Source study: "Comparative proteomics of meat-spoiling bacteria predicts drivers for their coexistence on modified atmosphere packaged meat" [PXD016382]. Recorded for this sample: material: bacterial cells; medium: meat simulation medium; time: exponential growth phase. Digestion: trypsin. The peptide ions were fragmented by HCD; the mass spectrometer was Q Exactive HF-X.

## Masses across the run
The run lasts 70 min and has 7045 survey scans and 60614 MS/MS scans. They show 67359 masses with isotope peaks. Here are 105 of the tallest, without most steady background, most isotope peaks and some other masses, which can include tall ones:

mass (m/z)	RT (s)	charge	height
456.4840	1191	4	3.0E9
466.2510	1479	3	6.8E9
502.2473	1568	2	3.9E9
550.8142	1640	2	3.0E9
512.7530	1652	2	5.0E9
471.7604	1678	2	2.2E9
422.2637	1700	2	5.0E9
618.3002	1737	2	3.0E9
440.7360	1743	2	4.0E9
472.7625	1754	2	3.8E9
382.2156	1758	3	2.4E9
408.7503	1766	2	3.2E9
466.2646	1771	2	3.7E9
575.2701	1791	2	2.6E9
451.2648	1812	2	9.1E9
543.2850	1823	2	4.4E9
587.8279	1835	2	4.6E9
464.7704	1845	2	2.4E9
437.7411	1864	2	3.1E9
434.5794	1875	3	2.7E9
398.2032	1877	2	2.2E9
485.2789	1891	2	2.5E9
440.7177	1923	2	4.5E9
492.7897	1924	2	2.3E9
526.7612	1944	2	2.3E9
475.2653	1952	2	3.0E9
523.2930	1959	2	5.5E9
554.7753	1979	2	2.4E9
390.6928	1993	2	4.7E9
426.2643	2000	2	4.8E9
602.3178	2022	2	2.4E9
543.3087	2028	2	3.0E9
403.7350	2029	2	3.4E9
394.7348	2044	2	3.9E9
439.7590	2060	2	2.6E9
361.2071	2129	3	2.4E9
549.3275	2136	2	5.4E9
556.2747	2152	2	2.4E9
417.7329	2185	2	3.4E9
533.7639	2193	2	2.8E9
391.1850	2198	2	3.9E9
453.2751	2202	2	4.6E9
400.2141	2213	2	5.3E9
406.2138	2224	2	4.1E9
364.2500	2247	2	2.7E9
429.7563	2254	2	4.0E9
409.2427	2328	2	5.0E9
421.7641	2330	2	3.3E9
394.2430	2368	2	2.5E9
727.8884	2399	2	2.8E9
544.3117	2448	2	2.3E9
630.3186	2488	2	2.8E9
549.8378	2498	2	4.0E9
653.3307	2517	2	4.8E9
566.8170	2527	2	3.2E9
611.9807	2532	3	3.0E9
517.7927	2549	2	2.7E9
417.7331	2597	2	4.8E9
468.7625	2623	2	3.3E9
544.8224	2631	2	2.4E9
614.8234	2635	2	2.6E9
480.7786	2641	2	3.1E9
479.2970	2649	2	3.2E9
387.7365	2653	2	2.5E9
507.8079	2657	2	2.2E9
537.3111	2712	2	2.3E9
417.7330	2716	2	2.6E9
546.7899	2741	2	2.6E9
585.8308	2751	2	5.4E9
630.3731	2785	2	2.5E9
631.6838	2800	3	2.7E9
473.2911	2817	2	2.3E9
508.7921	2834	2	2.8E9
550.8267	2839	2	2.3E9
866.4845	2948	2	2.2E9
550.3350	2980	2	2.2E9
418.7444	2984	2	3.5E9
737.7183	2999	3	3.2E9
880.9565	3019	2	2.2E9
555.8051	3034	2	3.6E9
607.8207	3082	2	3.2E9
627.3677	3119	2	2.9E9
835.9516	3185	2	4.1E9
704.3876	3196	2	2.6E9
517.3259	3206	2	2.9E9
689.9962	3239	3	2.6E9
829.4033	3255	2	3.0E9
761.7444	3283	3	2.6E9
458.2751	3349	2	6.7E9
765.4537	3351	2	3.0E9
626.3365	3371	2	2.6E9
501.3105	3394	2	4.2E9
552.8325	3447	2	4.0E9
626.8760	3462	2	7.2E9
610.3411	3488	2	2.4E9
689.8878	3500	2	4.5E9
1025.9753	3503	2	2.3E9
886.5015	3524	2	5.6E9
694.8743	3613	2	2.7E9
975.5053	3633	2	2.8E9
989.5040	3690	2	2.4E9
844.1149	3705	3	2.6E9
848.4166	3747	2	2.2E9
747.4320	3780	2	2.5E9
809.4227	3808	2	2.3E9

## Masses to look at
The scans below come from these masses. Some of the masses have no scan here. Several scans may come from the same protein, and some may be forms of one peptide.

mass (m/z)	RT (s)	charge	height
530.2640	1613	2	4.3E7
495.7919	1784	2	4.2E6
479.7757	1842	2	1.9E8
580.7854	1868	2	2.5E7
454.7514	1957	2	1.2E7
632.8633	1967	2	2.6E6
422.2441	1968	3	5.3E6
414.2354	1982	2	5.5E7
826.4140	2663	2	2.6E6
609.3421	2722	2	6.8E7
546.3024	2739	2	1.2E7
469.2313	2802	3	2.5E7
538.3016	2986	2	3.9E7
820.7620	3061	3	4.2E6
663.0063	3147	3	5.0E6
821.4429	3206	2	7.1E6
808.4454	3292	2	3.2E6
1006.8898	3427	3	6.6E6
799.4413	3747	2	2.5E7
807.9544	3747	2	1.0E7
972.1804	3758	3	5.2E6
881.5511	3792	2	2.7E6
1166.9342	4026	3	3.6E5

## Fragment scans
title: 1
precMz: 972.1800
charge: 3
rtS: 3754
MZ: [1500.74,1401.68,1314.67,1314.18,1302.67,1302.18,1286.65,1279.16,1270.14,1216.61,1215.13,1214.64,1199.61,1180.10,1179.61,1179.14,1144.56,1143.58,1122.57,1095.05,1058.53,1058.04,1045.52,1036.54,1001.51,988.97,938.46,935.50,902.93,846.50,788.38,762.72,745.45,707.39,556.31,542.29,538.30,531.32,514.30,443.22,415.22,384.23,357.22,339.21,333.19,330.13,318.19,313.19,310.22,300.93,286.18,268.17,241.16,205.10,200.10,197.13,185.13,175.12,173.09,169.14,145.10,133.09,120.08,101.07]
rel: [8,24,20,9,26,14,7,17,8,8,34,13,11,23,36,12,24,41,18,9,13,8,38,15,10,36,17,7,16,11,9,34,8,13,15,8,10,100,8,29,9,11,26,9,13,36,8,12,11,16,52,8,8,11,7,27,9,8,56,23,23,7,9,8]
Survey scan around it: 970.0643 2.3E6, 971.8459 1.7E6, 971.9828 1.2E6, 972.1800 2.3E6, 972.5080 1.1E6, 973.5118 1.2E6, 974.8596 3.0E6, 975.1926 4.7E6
Fragment annotation: 531.32 is y5; 745.45 is y7; 846.50 is y8; 1001.51 is y18++; 1058.04 is y19++; 1122.57 is y20++; 1214.64 is y22++; 1314.18 is y24++; 173.09 is b2; 286.18 is b3; 357.22 is b4; 556.31 is b6; 514.30 is y5-NH3; 1270.14 is y23-NH3++; 268.17 is b3-H2O; 339.21 is b4-H2O; 538.30 is b6-H2O; 145.10 is a2; 384.23 is int. ALAQ; 101.07 is Q immonium; 1058.53 is y19++ isotope; 1215.13 is y22++ isotope
Sequence: TALAQAIELSSAAHDWTNWTTIPSSLK with an M+2 precursor, 80%; or TALAQAIELSSAAHDWTN[Deamidated]WTTIPSSLK with an M+1 precursor, 5%

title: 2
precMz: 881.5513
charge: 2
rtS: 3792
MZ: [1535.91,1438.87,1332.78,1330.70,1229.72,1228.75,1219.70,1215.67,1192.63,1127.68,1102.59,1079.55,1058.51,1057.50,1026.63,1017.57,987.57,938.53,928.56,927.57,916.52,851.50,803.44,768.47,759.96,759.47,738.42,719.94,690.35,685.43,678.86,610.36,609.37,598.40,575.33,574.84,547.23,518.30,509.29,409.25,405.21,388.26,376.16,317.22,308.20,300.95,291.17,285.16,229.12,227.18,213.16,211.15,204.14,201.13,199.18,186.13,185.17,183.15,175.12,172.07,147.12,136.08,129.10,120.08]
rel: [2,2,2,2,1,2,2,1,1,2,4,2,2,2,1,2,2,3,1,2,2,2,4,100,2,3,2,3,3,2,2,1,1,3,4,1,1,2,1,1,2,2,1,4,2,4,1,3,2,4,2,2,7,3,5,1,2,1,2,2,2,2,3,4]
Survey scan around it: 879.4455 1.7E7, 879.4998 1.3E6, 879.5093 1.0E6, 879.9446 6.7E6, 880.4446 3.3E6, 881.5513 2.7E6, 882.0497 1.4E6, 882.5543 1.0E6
Fragment annotation: 147.12 is y1; 204.14 is y2; 317.22 is y3; 388.26 is y4; 598.40 is y6; 685.43 is y7; 1026.63 is y10; 1127.68 is y11; 1438.87 is y14; 719.94 is y14++; 1535.91 is y15; 768.47 is y15++; 227.18 is b2; 129.10 is y1-H2O; 186.13 is y2-H2O; 759.47 is y15-H2O++; 759.96 is y15-NH3++; 199.18 is a2; 183.15 is int. IP-CO; 201.13 is int. TV; 211.15 is int. IP; 229.12 is int. VE; 308.20 is int. IPP; 409.25 is int. PPLT; 609.37 is int. PPLTTV
Sequence: IIPPLTTVELSPLALGK, 99%

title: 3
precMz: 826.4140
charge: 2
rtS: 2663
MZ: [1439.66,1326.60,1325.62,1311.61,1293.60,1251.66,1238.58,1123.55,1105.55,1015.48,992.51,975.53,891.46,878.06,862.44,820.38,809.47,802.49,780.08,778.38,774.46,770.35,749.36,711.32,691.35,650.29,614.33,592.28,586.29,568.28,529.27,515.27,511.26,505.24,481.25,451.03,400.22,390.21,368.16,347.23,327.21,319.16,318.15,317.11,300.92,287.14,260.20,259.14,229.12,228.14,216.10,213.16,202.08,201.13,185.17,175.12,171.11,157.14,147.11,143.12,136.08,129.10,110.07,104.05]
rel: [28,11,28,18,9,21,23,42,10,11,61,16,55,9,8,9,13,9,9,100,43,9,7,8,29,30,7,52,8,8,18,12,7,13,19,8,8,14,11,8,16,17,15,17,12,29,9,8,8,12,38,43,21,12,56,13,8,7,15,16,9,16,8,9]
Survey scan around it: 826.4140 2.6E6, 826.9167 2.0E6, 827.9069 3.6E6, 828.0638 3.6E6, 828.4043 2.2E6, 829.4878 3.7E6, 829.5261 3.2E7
Fragment annotation: 175.12 is y1; 390.21 is y3; 505.24 is y4; 592.28 is y5; 691.35 is y6; 778.38 is y7; 891.46 is y8; 992.51 is y9; 1123.55 is y10; 1238.58 is y11; 1325.62 is y12; 1439.66 is y13; 213.16 is b2; 327.21 is b3; 529.27 is b5; 259.14 is y2-NH3; 1105.55 is y10-H2O; 511.26 is b5-H2O; 185.17 is a2; 201.13 is int. LS; 202.08 is int. NS; 216.10 is int. NT; 228.14 is int. LN; 317.11 is int. NSD; 104.05 is M immonium
Sequence: VLNSDMTLSVSDNTR, 99%
Probably co-isolated: TANYNNILVPM[Oxidation]DGSK (2+, m/z 826.91): 147.11 is y1; 287.14 is b3; 650.29 is y6; 749.36 is y7; 862.44 is y8; 975.53 is y9

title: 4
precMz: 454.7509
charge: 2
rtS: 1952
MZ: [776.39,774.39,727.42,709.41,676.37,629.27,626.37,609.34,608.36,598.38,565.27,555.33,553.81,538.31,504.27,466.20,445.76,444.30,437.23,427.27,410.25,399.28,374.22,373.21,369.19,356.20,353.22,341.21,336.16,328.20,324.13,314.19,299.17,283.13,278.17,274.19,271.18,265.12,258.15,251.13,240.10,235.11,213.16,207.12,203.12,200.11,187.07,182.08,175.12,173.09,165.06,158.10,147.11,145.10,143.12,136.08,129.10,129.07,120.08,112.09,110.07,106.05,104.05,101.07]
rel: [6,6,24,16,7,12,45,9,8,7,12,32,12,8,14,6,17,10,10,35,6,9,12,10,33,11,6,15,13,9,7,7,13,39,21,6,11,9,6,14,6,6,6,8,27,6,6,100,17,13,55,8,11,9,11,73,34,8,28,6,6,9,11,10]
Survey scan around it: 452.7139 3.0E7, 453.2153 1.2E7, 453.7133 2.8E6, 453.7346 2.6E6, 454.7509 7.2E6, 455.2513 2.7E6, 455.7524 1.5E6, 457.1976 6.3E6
Fragment annotation: 182.08 is y1; 283.13 is y2; 314.19 is b4; 427.27 is b5; 555.33 is b6; 278.17 is b6++; 626.37 is b7; 727.42 is b8; 265.12 is y2-H2O; 336.16 is y3-H2O; 538.31 is b6-NH3; 608.36 is b7-H2O; 609.34 is b7-NH3; 709.41 is b8-H2O; 399.28 is a5; 598.38 is a7; 129.07 is int. GA; 145.10 is int. AT-CO; 173.09 is int. AT; 200.11 is int. QA; 299.17 is int. GIQ; 101.07 is Q immonium; 136.08 is Y immonium
Sequence: KGAGIQATY, 99%

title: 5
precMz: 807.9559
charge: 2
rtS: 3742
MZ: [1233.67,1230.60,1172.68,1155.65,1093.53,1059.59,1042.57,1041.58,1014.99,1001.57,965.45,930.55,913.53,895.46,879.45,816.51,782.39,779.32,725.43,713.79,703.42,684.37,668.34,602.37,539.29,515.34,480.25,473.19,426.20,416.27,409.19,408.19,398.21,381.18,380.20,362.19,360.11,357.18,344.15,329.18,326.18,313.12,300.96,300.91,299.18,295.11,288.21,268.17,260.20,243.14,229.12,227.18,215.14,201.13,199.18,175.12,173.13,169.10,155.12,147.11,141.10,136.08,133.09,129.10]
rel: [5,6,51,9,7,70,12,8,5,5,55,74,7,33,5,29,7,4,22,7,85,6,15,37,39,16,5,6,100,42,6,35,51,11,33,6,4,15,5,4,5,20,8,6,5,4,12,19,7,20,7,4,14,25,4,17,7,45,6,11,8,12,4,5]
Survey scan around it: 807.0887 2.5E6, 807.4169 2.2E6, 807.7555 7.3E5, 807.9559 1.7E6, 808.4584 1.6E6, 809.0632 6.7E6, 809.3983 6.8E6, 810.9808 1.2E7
Fragment annotation: 175.12 is y1; 288.21 is y2; 416.27 is y3; 515.34 is y4; 602.37 is y5; 703.42 is y6; 816.51 is y7; 930.55 is y8; 1059.59 is y9; 1172.68 is y10; 913.53 is y8-NH3; 1041.58 is y9-H2O; 1042.57 is y9-NH3; 1155.65 is y10-NH3; 313.12 is b3-NH3; 426.20 is b4-NH3; 539.29 is b5-NH3; 668.34 is b6-NH3; 895.46 is b8-NH3; 173.13 is int. SI-CO; 199.18 is int. IL-CO; 201.13 is int. SI; 215.14 is int. IT; 227.18 is int. IL; 243.14 is int. LE; 329.18 is int. NIT; 357.18 is int. LEN
Sequence: QNSILENITSVQLR, 99%

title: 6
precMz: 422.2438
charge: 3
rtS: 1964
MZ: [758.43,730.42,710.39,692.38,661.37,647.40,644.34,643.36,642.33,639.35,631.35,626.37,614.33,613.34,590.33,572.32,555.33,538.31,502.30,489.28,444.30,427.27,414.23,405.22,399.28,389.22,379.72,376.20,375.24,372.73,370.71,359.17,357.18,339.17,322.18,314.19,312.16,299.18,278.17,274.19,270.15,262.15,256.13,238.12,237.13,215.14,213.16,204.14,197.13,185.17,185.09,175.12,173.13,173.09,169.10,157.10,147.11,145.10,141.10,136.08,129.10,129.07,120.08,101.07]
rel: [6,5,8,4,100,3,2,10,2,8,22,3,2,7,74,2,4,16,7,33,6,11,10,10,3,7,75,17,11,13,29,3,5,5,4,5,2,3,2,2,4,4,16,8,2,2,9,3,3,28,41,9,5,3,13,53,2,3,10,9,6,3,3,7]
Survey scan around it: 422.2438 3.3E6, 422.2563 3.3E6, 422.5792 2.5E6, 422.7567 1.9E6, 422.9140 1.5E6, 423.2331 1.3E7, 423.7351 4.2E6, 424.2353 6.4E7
Relative to scan 4, the neutral mass is about 356.22 Da heavier. Shared peaks include scan 4's b4, b5, b6, b6++ and b7. Shifted by that mass: scan 4's y1 to 538.31 (y4 here), y2 to 639.35 (y5 here).
Fragment annotation: 175.12 is y1; 274.19 is y2; 375.24 is y3; 538.31 is y4; 639.35 is y5; 710.39 is y6; 314.19 is b4; 427.27 is b5; 555.33 is b6; 278.17 is b6++; 626.37 is b7; 692.38 is y6-H2O; 169.10 is b2-NH3; 120.08 is b3-H2O++; 399.28 is a5; 101.07 is Q immonium; 136.08 is Y immonium
Sequence: KGAGIQATYTVR, 90%

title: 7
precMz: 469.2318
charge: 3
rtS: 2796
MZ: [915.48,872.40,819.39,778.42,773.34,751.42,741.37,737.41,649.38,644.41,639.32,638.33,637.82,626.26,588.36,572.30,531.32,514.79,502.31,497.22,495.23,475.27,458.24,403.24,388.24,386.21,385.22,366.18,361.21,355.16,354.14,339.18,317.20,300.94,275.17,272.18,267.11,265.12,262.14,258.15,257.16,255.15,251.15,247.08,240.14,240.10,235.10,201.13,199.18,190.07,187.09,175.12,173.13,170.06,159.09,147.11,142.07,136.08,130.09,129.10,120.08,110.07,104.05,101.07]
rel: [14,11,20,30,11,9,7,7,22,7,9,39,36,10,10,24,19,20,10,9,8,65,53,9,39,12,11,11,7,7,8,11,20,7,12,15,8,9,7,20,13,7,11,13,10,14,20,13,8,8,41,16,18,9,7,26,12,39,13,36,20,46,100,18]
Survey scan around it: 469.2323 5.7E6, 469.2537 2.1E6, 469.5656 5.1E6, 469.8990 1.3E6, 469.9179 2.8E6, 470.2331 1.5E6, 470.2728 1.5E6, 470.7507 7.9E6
Fragment annotation: 147.11 is y1; 275.17 is y2; 403.24 is y3; 502.31 is y4; 649.38 is y5; 778.42 is y6; 915.48 is y7; 458.24 is y7++; 514.79 is y8++; 572.30 is y9++; 637.82 is y10++; 129.10 is y1-H2O; 130.09 is y1-NH3; 257.16 is y2-H2O; 258.15 is y2-NH3; 385.22 is y3-H2O; 386.21 is y3-NH3; 235.10 is a2; 247.08 is int. MD; 251.15 is int. LH; 267.11 is int. HE; 366.18 is int. DLH; 495.23 is int. DLHE; 497.22 is int. MDLH; 101.07 is Q immonium; 104.05 is M immonium; 110.07 is H immonium; 120.08 is F immonium; 638.33 is y10++ isotope
Sequence: MMDLHEFVQQK, 99%
Probably co-isolated: GIHSFYNLSAAAR (3+, m/z 469.58): 175.12 is y1; 317.20 is y3; 388.24 is y4; 475.27 is y5; 588.36 is y6; 819.39 is b7

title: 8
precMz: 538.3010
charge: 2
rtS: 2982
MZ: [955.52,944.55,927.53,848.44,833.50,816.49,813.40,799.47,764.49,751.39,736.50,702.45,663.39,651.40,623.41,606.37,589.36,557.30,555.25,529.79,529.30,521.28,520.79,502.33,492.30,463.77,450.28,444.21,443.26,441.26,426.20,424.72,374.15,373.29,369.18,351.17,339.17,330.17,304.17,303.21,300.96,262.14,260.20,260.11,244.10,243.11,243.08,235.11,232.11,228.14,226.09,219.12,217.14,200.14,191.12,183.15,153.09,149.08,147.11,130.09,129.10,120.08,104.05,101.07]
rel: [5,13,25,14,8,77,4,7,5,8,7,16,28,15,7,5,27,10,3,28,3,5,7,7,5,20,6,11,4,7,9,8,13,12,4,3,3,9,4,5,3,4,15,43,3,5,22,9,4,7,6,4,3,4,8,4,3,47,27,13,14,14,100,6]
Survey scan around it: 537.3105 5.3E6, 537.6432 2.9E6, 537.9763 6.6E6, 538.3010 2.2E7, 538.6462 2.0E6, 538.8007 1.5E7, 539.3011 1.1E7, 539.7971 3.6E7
Fragment annotation: 147.11 is y1; 260.20 is y2; 373.29 is y3; 502.33 is y4; 589.36 is y5; 702.45 is y6; 816.49 is y7; 944.55 is y8; 260.11 is b2; 374.15 is b3; 129.10 is y1-H2O; 130.09 is y1-NH3; 799.47 is y7-NH3; 927.53 is y8-NH3; 463.77 is y8-H2O++; 243.08 is b2-NH3; 232.11 is a2; 529.79 is p-NH3++; 200.14 is int. NL-CO; 228.14 is int. NL; 243.11 is int. QN; 330.17 is int. LSE; 443.26 is int. LSEI; 444.21 is int. NLSE; 101.07 is Q immonium; 104.05 is M immonium
Sequence: MQNLSEILK, 99%
Probably co-isolated: RANVPIIPGSDGFIR (3+, m/z 537.98): 441.26 is b4; 492.30 is y4; 651.40 is b6; 751.39 is y7; 764.49 is b7; 848.44 is y8

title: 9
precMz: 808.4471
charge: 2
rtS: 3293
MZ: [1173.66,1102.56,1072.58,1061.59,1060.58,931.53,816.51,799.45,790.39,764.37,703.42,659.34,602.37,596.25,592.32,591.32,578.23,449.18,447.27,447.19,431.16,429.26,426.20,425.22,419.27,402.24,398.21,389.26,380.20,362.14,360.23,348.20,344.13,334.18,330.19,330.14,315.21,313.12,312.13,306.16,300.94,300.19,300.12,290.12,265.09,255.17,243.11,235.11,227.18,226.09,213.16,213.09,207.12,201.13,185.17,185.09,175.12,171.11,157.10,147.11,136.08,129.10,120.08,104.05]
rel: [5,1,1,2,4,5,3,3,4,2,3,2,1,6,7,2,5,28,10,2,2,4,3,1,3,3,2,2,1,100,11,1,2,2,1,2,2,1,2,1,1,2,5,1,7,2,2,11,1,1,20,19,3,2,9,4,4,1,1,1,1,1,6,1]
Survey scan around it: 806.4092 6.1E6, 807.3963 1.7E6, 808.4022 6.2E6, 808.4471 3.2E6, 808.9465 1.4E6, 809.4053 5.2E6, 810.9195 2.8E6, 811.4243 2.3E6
Against scan 5, the neutral mass is about 0.98 Da heavier. Recurring here: scan 5's y1, y5, y6 and y7. Moved by the same mass: scan 5's y8 to 931.53, y9 to 1060.58, y10 to 1173.66.
Fragment annotation: 175.12 is y1; 602.37 is y5; 703.42 is y6; 816.51 is y7; 931.53 is y8; 1060.58 is y9; 1173.66 is y10; 243.11 is b2; 330.14 is b3; 226.09 is b2-NH3; 312.13 is b3-H2O; 313.12 is b3-NH3; 425.22 is b4-H2O; 426.20 is b4-NH3; 799.45 is p-H2O++
Sequence: QNSILEN[Deamidated]ITSVQLR, 90%

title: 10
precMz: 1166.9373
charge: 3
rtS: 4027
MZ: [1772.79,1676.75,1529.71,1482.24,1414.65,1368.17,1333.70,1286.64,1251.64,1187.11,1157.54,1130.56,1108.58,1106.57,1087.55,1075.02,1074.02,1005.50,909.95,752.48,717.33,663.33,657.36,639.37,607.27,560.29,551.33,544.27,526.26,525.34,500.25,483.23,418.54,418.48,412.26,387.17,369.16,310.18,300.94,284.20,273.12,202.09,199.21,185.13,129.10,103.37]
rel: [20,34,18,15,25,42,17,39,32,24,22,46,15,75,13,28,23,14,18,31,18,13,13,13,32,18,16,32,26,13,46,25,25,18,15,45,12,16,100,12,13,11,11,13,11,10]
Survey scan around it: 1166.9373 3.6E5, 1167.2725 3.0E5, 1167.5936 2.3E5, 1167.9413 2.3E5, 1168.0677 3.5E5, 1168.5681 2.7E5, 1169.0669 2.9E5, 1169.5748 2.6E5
Fragment annotation: none made
Sequence: not identified

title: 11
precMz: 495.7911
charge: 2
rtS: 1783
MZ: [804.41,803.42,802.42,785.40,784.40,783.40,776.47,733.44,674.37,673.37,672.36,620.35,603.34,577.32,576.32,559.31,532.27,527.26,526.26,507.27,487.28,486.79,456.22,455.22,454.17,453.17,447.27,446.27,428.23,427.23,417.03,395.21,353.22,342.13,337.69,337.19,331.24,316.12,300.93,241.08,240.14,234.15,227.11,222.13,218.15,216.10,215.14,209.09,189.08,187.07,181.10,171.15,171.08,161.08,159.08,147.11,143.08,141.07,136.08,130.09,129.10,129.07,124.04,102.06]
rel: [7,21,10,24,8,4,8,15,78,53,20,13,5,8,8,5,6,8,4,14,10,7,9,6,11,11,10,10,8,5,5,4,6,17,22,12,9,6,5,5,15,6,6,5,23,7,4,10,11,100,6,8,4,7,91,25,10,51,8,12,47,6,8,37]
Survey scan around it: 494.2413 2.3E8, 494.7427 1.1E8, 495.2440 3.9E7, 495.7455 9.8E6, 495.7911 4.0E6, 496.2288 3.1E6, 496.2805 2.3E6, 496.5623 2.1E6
Fragment annotation: 147.11 is y1; 507.27 is y4; 620.35 is y5; 733.44 is y6; 130.09 is y1-NH3; 240.14 is b2-H2O; 353.22 is b3-H2O; 234.15 is b4-NH3++; 102.06 is a1; 486.79 is p-H2O++; 487.28 is p-NH3++
Sequence: EKLIMQTK, 75%

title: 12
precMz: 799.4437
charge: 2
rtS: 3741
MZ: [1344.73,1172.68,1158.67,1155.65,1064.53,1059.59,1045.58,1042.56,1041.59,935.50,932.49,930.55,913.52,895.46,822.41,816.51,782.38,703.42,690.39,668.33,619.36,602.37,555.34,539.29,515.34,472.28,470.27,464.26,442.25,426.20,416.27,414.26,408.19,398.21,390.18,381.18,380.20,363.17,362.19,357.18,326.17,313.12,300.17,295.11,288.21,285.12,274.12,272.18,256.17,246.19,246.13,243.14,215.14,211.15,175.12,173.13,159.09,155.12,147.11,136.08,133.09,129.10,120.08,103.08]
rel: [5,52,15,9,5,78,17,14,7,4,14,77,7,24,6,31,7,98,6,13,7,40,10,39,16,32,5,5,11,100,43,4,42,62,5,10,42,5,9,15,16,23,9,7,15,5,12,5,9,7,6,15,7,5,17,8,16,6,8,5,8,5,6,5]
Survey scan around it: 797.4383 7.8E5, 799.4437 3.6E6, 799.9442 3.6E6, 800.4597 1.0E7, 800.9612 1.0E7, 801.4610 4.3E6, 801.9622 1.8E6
Compared with scan 5, this peptide measures about 17.02 Da lighter. The peaks in common include scan 5's y3, y4, y5, y6, y7, y8, y9 and y10.
Fragment annotation: 175.12 is y1; 288.21 is y2; 416.27 is y3; 515.34 is y4; 602.37 is y5; 703.42 is y6; 816.51 is y7; 930.55 is y8; 1059.59 is y9; 1172.68 is y10; 313.12 is b3; 426.20 is b4; 539.29 is b5; 668.33 is b6; 782.38 is b7; 895.46 is b8; 913.52 is y8-NH3; 1041.59 is y9-H2O; 1042.56 is y9-NH3; 1155.65 is y10-NH3; 295.11 is b3-H2O; 408.19 is b4-H2O; 285.12 is a3; 398.21 is a4; 215.14 is int. IT; 243.14 is int. LE; 357.18 is int. LEN; 470.27 is int. ILEN
Sequence: [Gln->pyro-Glu]-QNSILENITSVQLR, 99%

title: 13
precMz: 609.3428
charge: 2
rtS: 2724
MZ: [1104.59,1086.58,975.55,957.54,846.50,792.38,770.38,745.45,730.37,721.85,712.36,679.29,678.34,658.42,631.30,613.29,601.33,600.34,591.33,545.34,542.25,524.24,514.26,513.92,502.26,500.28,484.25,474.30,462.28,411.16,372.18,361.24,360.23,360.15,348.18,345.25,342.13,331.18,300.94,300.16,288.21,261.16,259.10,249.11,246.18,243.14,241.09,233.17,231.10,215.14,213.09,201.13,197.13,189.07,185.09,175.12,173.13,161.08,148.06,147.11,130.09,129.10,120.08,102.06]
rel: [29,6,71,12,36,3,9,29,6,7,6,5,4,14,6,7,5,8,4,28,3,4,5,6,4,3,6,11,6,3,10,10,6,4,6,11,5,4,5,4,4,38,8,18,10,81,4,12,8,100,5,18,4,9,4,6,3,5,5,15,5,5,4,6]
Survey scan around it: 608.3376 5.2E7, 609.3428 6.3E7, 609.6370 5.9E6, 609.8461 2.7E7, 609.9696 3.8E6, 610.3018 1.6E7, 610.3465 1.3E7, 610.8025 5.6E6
Fragment annotation: 147.11 is y1; 246.18 is y2; 345.25 is y3; 474.30 is y4; 545.34 is y5; 658.42 is y6; 745.45 is y7; 846.50 is y8; 975.55 is y9; 1104.59 is y10; 243.14 is b2; 372.18 is b3; 129.10 is y1-H2O; 130.09 is y1-NH3; 957.54 is y9-H2O; 1086.58 is y10-H2O; 542.25 is b5-H2O; 215.14 is a2; 173.13 is int. SL-CO; 201.13 is int. SL; 213.09 is int. ET-H2O; 231.10 is int. ET; 241.09 is int. EE-H2O; 259.10 is int. EE; 300.16 is int. AEV; 342.13 is int. EET-H2O; 360.15 is int. EET; 102.06 is E immonium
Sequence: IEETSLAEVVK, 99%

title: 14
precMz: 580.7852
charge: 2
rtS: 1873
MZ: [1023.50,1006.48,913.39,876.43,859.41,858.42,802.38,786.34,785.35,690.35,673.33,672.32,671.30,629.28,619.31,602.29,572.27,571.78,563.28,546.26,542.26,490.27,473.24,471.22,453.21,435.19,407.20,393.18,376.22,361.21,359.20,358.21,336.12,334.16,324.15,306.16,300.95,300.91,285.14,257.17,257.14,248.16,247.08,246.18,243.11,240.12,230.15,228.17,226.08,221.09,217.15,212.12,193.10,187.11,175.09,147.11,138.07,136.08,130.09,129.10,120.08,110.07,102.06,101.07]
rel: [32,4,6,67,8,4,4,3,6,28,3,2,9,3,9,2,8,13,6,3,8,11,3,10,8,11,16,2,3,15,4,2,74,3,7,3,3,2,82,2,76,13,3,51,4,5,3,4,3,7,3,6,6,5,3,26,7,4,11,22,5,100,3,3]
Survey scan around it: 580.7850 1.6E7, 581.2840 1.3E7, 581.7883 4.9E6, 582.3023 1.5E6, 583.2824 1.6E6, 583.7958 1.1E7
Fragment annotation: 147.11 is y1; 248.16 is y2; 376.22 is y3; 490.27 is y4; 619.31 is y5; 690.35 is y6; 876.43 is y7; 1023.50 is y8; 285.14 is b2; 471.22 is b3; 542.26 is b4; 671.30 is b5; 785.35 is b6; 393.18 is b6++; 129.10 is y1-H2O; 130.09 is y1-NH3; 230.15 is y2-H2O; 358.21 is y3-H2O; 359.20 is y3-NH3; 473.24 is y4-NH3; 673.33 is y6-NH3; 858.42 is y7-H2O; 859.41 is y7-NH3; 1006.48 is y8-NH3; 453.21 is b3-H2O; 257.14 is a2; 571.78 is p-H2O++; 572.27 is p-NH3++; 243.11 is int. NQ; 306.16 is int. FW-CO; 334.16 is int. FW; 101.07 is Q immonium; 102.06 is E immonium; 110.07 is H immonium; 120.08 is F immonium
Sequence: HFWAENQTK, 99%

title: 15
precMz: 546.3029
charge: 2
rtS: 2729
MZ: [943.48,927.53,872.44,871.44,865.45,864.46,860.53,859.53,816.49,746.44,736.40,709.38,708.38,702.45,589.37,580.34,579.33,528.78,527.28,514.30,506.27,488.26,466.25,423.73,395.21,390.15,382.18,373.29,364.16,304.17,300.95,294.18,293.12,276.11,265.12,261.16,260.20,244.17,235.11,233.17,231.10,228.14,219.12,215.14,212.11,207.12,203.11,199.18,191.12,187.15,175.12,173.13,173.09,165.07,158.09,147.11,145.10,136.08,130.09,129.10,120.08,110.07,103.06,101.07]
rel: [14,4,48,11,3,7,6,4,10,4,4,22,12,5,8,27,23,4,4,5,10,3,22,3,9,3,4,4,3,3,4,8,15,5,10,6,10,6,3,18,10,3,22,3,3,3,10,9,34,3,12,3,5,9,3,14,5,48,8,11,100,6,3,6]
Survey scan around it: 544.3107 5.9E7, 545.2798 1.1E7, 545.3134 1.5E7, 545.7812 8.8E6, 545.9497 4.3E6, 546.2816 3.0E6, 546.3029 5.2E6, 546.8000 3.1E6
Against scan 8, the neutral mass is about 16.00 Da heavier. The peaks in common include scan 8's y1, y2, y3, y5, y6 and y7. Shifted by that mass: that scan's b2 to 276.11, b3 to 390.15.
Fragment annotation: 147.11 is y1; 260.20 is y2; 373.29 is y3; 589.37 is y5; 702.45 is y6; 816.49 is y7; 276.11 is b2; 390.15 is b3; 129.10 is y1-H2O; 130.09 is y1-NH3; 927.53 is y8-NH3; 212.11 is b2-CH4SO; 514.30 is p-CH4SO++; 101.07 is Q immonium
Sequence: M[Oxidation]QNLSEILK, 90%
Probably co-isolated: FAYEIAGYR (2+, m/z 545.28): 175.12 is y1; 219.12 is b2; 382.18 is b3; 395.21 is y3; 466.25 is y4; 579.33 is y5; 708.38 is y6; 871.44 is y7

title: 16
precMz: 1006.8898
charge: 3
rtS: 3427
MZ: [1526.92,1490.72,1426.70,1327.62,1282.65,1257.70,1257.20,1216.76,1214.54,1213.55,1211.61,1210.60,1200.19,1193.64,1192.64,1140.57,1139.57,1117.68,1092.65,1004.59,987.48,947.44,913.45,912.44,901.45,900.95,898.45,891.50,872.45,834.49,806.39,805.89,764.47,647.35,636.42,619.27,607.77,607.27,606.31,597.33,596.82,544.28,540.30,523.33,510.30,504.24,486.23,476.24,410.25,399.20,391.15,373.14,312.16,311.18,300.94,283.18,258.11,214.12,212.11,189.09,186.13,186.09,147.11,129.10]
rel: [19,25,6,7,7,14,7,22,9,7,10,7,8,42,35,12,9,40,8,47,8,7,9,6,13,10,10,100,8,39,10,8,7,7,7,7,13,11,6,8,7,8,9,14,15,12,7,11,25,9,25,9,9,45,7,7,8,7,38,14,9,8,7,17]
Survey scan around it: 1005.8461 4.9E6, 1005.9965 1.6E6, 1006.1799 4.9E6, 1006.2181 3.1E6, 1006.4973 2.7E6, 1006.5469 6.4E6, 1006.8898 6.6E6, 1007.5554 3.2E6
Fragment annotation: 147.11 is y1; 510.30 is y4; 834.49 is y7; 891.50 is y8; 1004.59 is y9; 1117.68 is y10; 1216.76 is y11; 1526.92 is y14; 1257.20 is y23++; 189.09 is b2; 391.15 is b4; 504.24 is b5; 619.27 is b6; 947.44 is b9; 1490.72 is b14; 900.95 is b17++; 129.10 is y1-H2O; 258.11 is b3-H2O; 373.14 is b4-H2O; 486.23 is b5-H2O; 476.24 is a5; 311.18 is int. VPN; 410.25 is int. VPNV; 523.33 is int. PNVVL; 636.42 is int. PNVVLL; 901.45 is b17++ isotope; 1257.70 is y23++ isotope
Sequence: STSDIDSQLNSDKVPNVVLLGPQVSYLK with an M+2 precursor, 85%

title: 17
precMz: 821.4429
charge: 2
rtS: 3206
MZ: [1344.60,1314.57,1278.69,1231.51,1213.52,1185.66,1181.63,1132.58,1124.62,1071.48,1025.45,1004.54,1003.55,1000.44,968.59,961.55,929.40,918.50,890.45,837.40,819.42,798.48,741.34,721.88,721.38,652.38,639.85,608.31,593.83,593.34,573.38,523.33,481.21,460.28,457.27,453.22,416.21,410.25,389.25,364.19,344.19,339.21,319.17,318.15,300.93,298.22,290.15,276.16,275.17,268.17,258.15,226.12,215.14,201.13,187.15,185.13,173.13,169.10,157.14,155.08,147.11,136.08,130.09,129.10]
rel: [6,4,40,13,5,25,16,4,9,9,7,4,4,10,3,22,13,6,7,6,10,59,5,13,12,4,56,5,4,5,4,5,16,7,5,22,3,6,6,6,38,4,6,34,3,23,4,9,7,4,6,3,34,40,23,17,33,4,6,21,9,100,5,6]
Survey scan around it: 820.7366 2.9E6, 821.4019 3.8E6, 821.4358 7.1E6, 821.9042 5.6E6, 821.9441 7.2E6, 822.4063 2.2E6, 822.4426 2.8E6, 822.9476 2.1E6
Fragment annotation: 147.11 is y1; 276.16 is y2; 389.25 is y3; 460.28 is y4; 798.48 is y7; 961.55 is y8; 1124.62 is y9; 1181.63 is y10; 1278.69 is y11; 639.85 is y11++; 721.38 is y12++; 201.13 is b2; 364.19 is b3; 129.10 is y1-H2O; 130.09 is y1-NH3; 258.15 is y2-H2O; 173.13 is a2; 155.08 is int. PG; 157.14 is int. LA-CO; 185.13 is int. LA; 226.12 is int. PQ; 298.22 is int. LAI; 318.15 is int. YPG; 339.21 is int. PQL; 410.25 is int. PQLA; 481.21 is int. YPGY; 523.33 is int. PQLAI; 652.38 is int. PQLAIE; 136.08 is Y immonium; 721.88 is y12++ isotope
Sequence: SLYPGYYPQLAIEK, 99%
Probably co-isolated: TLEIPAVVGSEVATQK (2+, m/z 821.47): 215.14 is b2; 275.17 is y2; 344.19 is b3; 457.27 is b4; 918.50 is y9; 1185.66 is y12

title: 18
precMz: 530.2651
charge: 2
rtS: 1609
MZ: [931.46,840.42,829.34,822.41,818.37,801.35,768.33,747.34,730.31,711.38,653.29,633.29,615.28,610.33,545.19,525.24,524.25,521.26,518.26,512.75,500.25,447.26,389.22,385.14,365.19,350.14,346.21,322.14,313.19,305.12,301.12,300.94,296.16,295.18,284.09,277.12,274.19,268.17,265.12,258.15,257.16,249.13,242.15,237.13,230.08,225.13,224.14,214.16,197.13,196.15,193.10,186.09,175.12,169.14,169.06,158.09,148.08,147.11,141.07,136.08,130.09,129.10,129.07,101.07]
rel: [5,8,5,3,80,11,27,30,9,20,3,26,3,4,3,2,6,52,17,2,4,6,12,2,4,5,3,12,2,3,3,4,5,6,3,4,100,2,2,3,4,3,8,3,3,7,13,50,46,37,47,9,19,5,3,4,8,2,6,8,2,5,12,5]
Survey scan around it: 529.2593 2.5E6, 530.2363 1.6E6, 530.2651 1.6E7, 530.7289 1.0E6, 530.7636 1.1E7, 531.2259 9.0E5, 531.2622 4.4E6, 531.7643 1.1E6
Fragment annotation: 175.12 is y1; 274.19 is y2; 389.22 is y3; 518.26 is y4; 633.29 is y5; 747.34 is y6; 818.37 is y7; 931.46 is y8; 242.15 is b2; 313.19 is b3; 158.09 is y1-NH3; 257.16 is y2-NH3; 500.25 is y4-H2O; 615.28 is y5-H2O; 730.31 is y6-NH3; 801.35 is y7-NH3; 224.14 is b2-H2O; 225.13 is b2-NH3; 295.18 is b3-H2O; 296.16 is b3-NH3; 524.25 is b5-H2O; 525.24 is b5-NH3; 653.29 is b6-H2O; 768.33 is b7-H2O; 101.07 is a1; 214.16 is a2; 521.26 is p-H2O++; 186.09 is int. AN; 230.08 is int. ND; 301.12 is int. AND
Sequence: QIANDEDVR, 99%

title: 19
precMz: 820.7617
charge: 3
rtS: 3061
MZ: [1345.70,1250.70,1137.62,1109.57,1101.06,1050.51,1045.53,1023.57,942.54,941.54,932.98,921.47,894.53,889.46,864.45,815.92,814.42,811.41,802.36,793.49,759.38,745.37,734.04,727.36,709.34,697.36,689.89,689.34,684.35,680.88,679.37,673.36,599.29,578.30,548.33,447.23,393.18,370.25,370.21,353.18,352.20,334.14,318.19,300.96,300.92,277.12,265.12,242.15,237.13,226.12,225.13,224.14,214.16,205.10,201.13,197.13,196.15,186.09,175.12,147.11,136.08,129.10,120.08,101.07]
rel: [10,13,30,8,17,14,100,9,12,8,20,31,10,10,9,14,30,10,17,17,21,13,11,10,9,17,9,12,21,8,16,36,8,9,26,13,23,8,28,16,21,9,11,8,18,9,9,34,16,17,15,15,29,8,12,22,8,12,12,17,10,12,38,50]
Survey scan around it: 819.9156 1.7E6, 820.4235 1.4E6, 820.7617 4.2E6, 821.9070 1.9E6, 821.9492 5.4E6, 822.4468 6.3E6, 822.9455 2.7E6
Fragment annotation: 147.11 is y1; 1345.70 is y12; 673.36 is y12++; 759.38 is y14++; 815.92 is y15++; 889.46 is y16++; 932.98 is y17++; 1045.53 is y19++; 697.36 is y19+++; 1109.57 is y20++; 242.15 is b2; 370.21 is b3; 129.10 is y1-H2O; 1101.06 is y20-NH3++; 224.14 is b2-H2O; 225.13 is b2-NH3; 352.20 is b3-H2O; 353.18 is b3-NH3; 578.30 is b5-NH3; 101.07 is a1; 214.16 is a2; 814.42 is p-H2O+++; 186.09 is int. QG; 201.13 is int. TV; 226.12 is int. QP; 318.19 is int. FIG; 120.08 is F immonium
Sequence: QLQPQSFIGDWRPETGSQGTVK with an M+1 precursor, 90%

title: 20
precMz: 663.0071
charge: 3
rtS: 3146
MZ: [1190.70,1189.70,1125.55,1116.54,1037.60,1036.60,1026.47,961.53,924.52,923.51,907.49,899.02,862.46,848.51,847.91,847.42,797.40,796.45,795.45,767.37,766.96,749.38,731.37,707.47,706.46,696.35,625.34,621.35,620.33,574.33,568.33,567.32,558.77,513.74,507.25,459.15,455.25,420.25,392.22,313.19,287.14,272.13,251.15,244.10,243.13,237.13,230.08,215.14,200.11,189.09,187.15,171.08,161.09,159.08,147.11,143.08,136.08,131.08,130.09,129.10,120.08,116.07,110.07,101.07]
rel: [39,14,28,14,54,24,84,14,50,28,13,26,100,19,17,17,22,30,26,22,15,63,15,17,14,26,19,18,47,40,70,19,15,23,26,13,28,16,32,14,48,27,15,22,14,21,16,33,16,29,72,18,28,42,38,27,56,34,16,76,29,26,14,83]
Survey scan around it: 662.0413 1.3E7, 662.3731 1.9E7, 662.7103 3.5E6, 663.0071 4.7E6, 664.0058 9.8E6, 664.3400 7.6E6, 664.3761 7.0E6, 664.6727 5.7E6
Fragment annotation: 147.11 is y1; 392.22 is y4; 507.25 is y5; 620.33 is y6; 749.38 is y7; 862.46 is y8; 961.53 is y9; 251.15 is b2; 455.25 is b4; 568.33 is b5; 797.40 is b8; 1026.47 is b10; 513.74 is b10++; 1125.55 is b11; 129.10 is y1-H2O; 130.09 is y1-NH3; 731.37 is y7-H2O; 230.08 is int. GGD; 110.07 is H immonium; 120.08 is F immonium
Sequence: HIGFIGGDNDVLELDGTSK, 99%

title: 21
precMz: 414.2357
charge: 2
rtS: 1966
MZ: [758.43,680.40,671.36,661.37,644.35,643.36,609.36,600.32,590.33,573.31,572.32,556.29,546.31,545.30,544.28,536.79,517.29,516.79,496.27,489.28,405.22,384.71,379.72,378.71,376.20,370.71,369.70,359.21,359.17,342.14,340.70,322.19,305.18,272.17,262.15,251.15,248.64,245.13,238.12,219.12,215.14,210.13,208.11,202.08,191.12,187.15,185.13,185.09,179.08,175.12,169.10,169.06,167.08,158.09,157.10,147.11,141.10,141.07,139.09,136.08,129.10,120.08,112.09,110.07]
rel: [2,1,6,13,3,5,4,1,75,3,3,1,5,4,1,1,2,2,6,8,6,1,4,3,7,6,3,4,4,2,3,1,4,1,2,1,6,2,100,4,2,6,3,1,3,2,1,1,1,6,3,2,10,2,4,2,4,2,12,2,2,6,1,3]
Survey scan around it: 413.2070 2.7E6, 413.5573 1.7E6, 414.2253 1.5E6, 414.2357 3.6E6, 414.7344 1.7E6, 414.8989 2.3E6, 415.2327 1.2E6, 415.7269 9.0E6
Fragment annotation: 175.12 is y1; 272.17 is y2; 359.21 is y3; 496.27 is y4; 248.64 is y4++; 609.36 is y5; 305.18 is y5++; 340.70 is y6++; 219.12 is b2; 556.29 is b5; 158.09 is y1-NH3; 191.12 is a2; 110.07 is H immonium; 112.09 is R-NH3 immonium; 120.08 is F immonium
Sequence: FALHSPR, 90%

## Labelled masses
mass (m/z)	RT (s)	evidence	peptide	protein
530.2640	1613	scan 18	QIANDEDVR	dnaI
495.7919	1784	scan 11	EKLIMQTK (uncertain)	dnaI, if the peptide is right
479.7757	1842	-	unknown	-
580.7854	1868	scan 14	HFWAENQTK	dnaI
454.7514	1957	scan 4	KGAGIQATY	rplS
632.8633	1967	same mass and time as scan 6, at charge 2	KGAGIQATYTVR	rplS
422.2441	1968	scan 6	KGAGIQATYTVR	rplS
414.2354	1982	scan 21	FALHSPR	rplS
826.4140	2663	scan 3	VLNSDMTLSVSDNTR	HTH lacI-type domain-containing protein (A0ABM9V9J7)
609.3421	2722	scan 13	IEETSLAEVVK	dnaI
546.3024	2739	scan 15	M[Oxidation]QNLSEILK	dnaI
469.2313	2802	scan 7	MMDLHEFVQQK	dnaI
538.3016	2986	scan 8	MQNLSEILK	dnaI
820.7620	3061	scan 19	QLQPQSFIGDWRPETGSQGTVK with an M+1 precursor	HTH lacI-type domain-containing protein (A0ABM9V9J7)
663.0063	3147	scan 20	HIGFIGGDNDVLELDGTSK	HTH lacI-type domain-containing protein (A0ABM9V9J7)
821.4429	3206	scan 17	SLYPGYYPQLAIEK	dnaI
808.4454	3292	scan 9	QNSILEN[Deamidated]ITSVQLR	rplS
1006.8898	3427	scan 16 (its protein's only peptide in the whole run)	STSDIDSQLNSDKVPNVVLLGPQVSYLK with an M+2 precursor	PTS sugar transporter subunit IIB (A0A9Q3XSZ0) (rests on one peptide)
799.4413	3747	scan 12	[Gln->pyro-Glu]-QNSILENITSVQLR	rplS
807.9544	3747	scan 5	QNSILENITSVQLR	rplS
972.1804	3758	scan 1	TALAQAIELSSAAHDWTNWTTIPSSLK with an M+2 precursor (uncertain)	HTH lacI-type domain-containing protein (A0ABM9V9J7)
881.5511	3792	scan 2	IIPPLTTVELSPLALGK	HTH lacI-type domain-containing protein (A0ABM9V9J7)
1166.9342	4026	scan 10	unknown	-

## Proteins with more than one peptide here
- Scans 1, 2, 3, 19 and 20: 5 peptides of HTH lacI-type domain-containing protein (C122C_1101, A0ABM9V9J7). These scans cover residues 21-35, 176-194, 213-234 and 285-328 of its 336 residues.
- Scans 4, 5, 6, 9, 12 and 21: 4 peptides of Large ribosomal subunit protein bL19 (rplS, A0A9Q3T089). These scans cover residues 3-16, 53-64 and 76-82 of its 119 residues.
- Scans 7, 8, 13, 14, 15, 17 and 18: 6 peptides of Helicase loader DnaI (dnaI, A0A9Q3SVX5). These scans cover residues 1-9, 18-46, 56-66 and 75-88 of its 308 residues. Scan 11 may belong here too.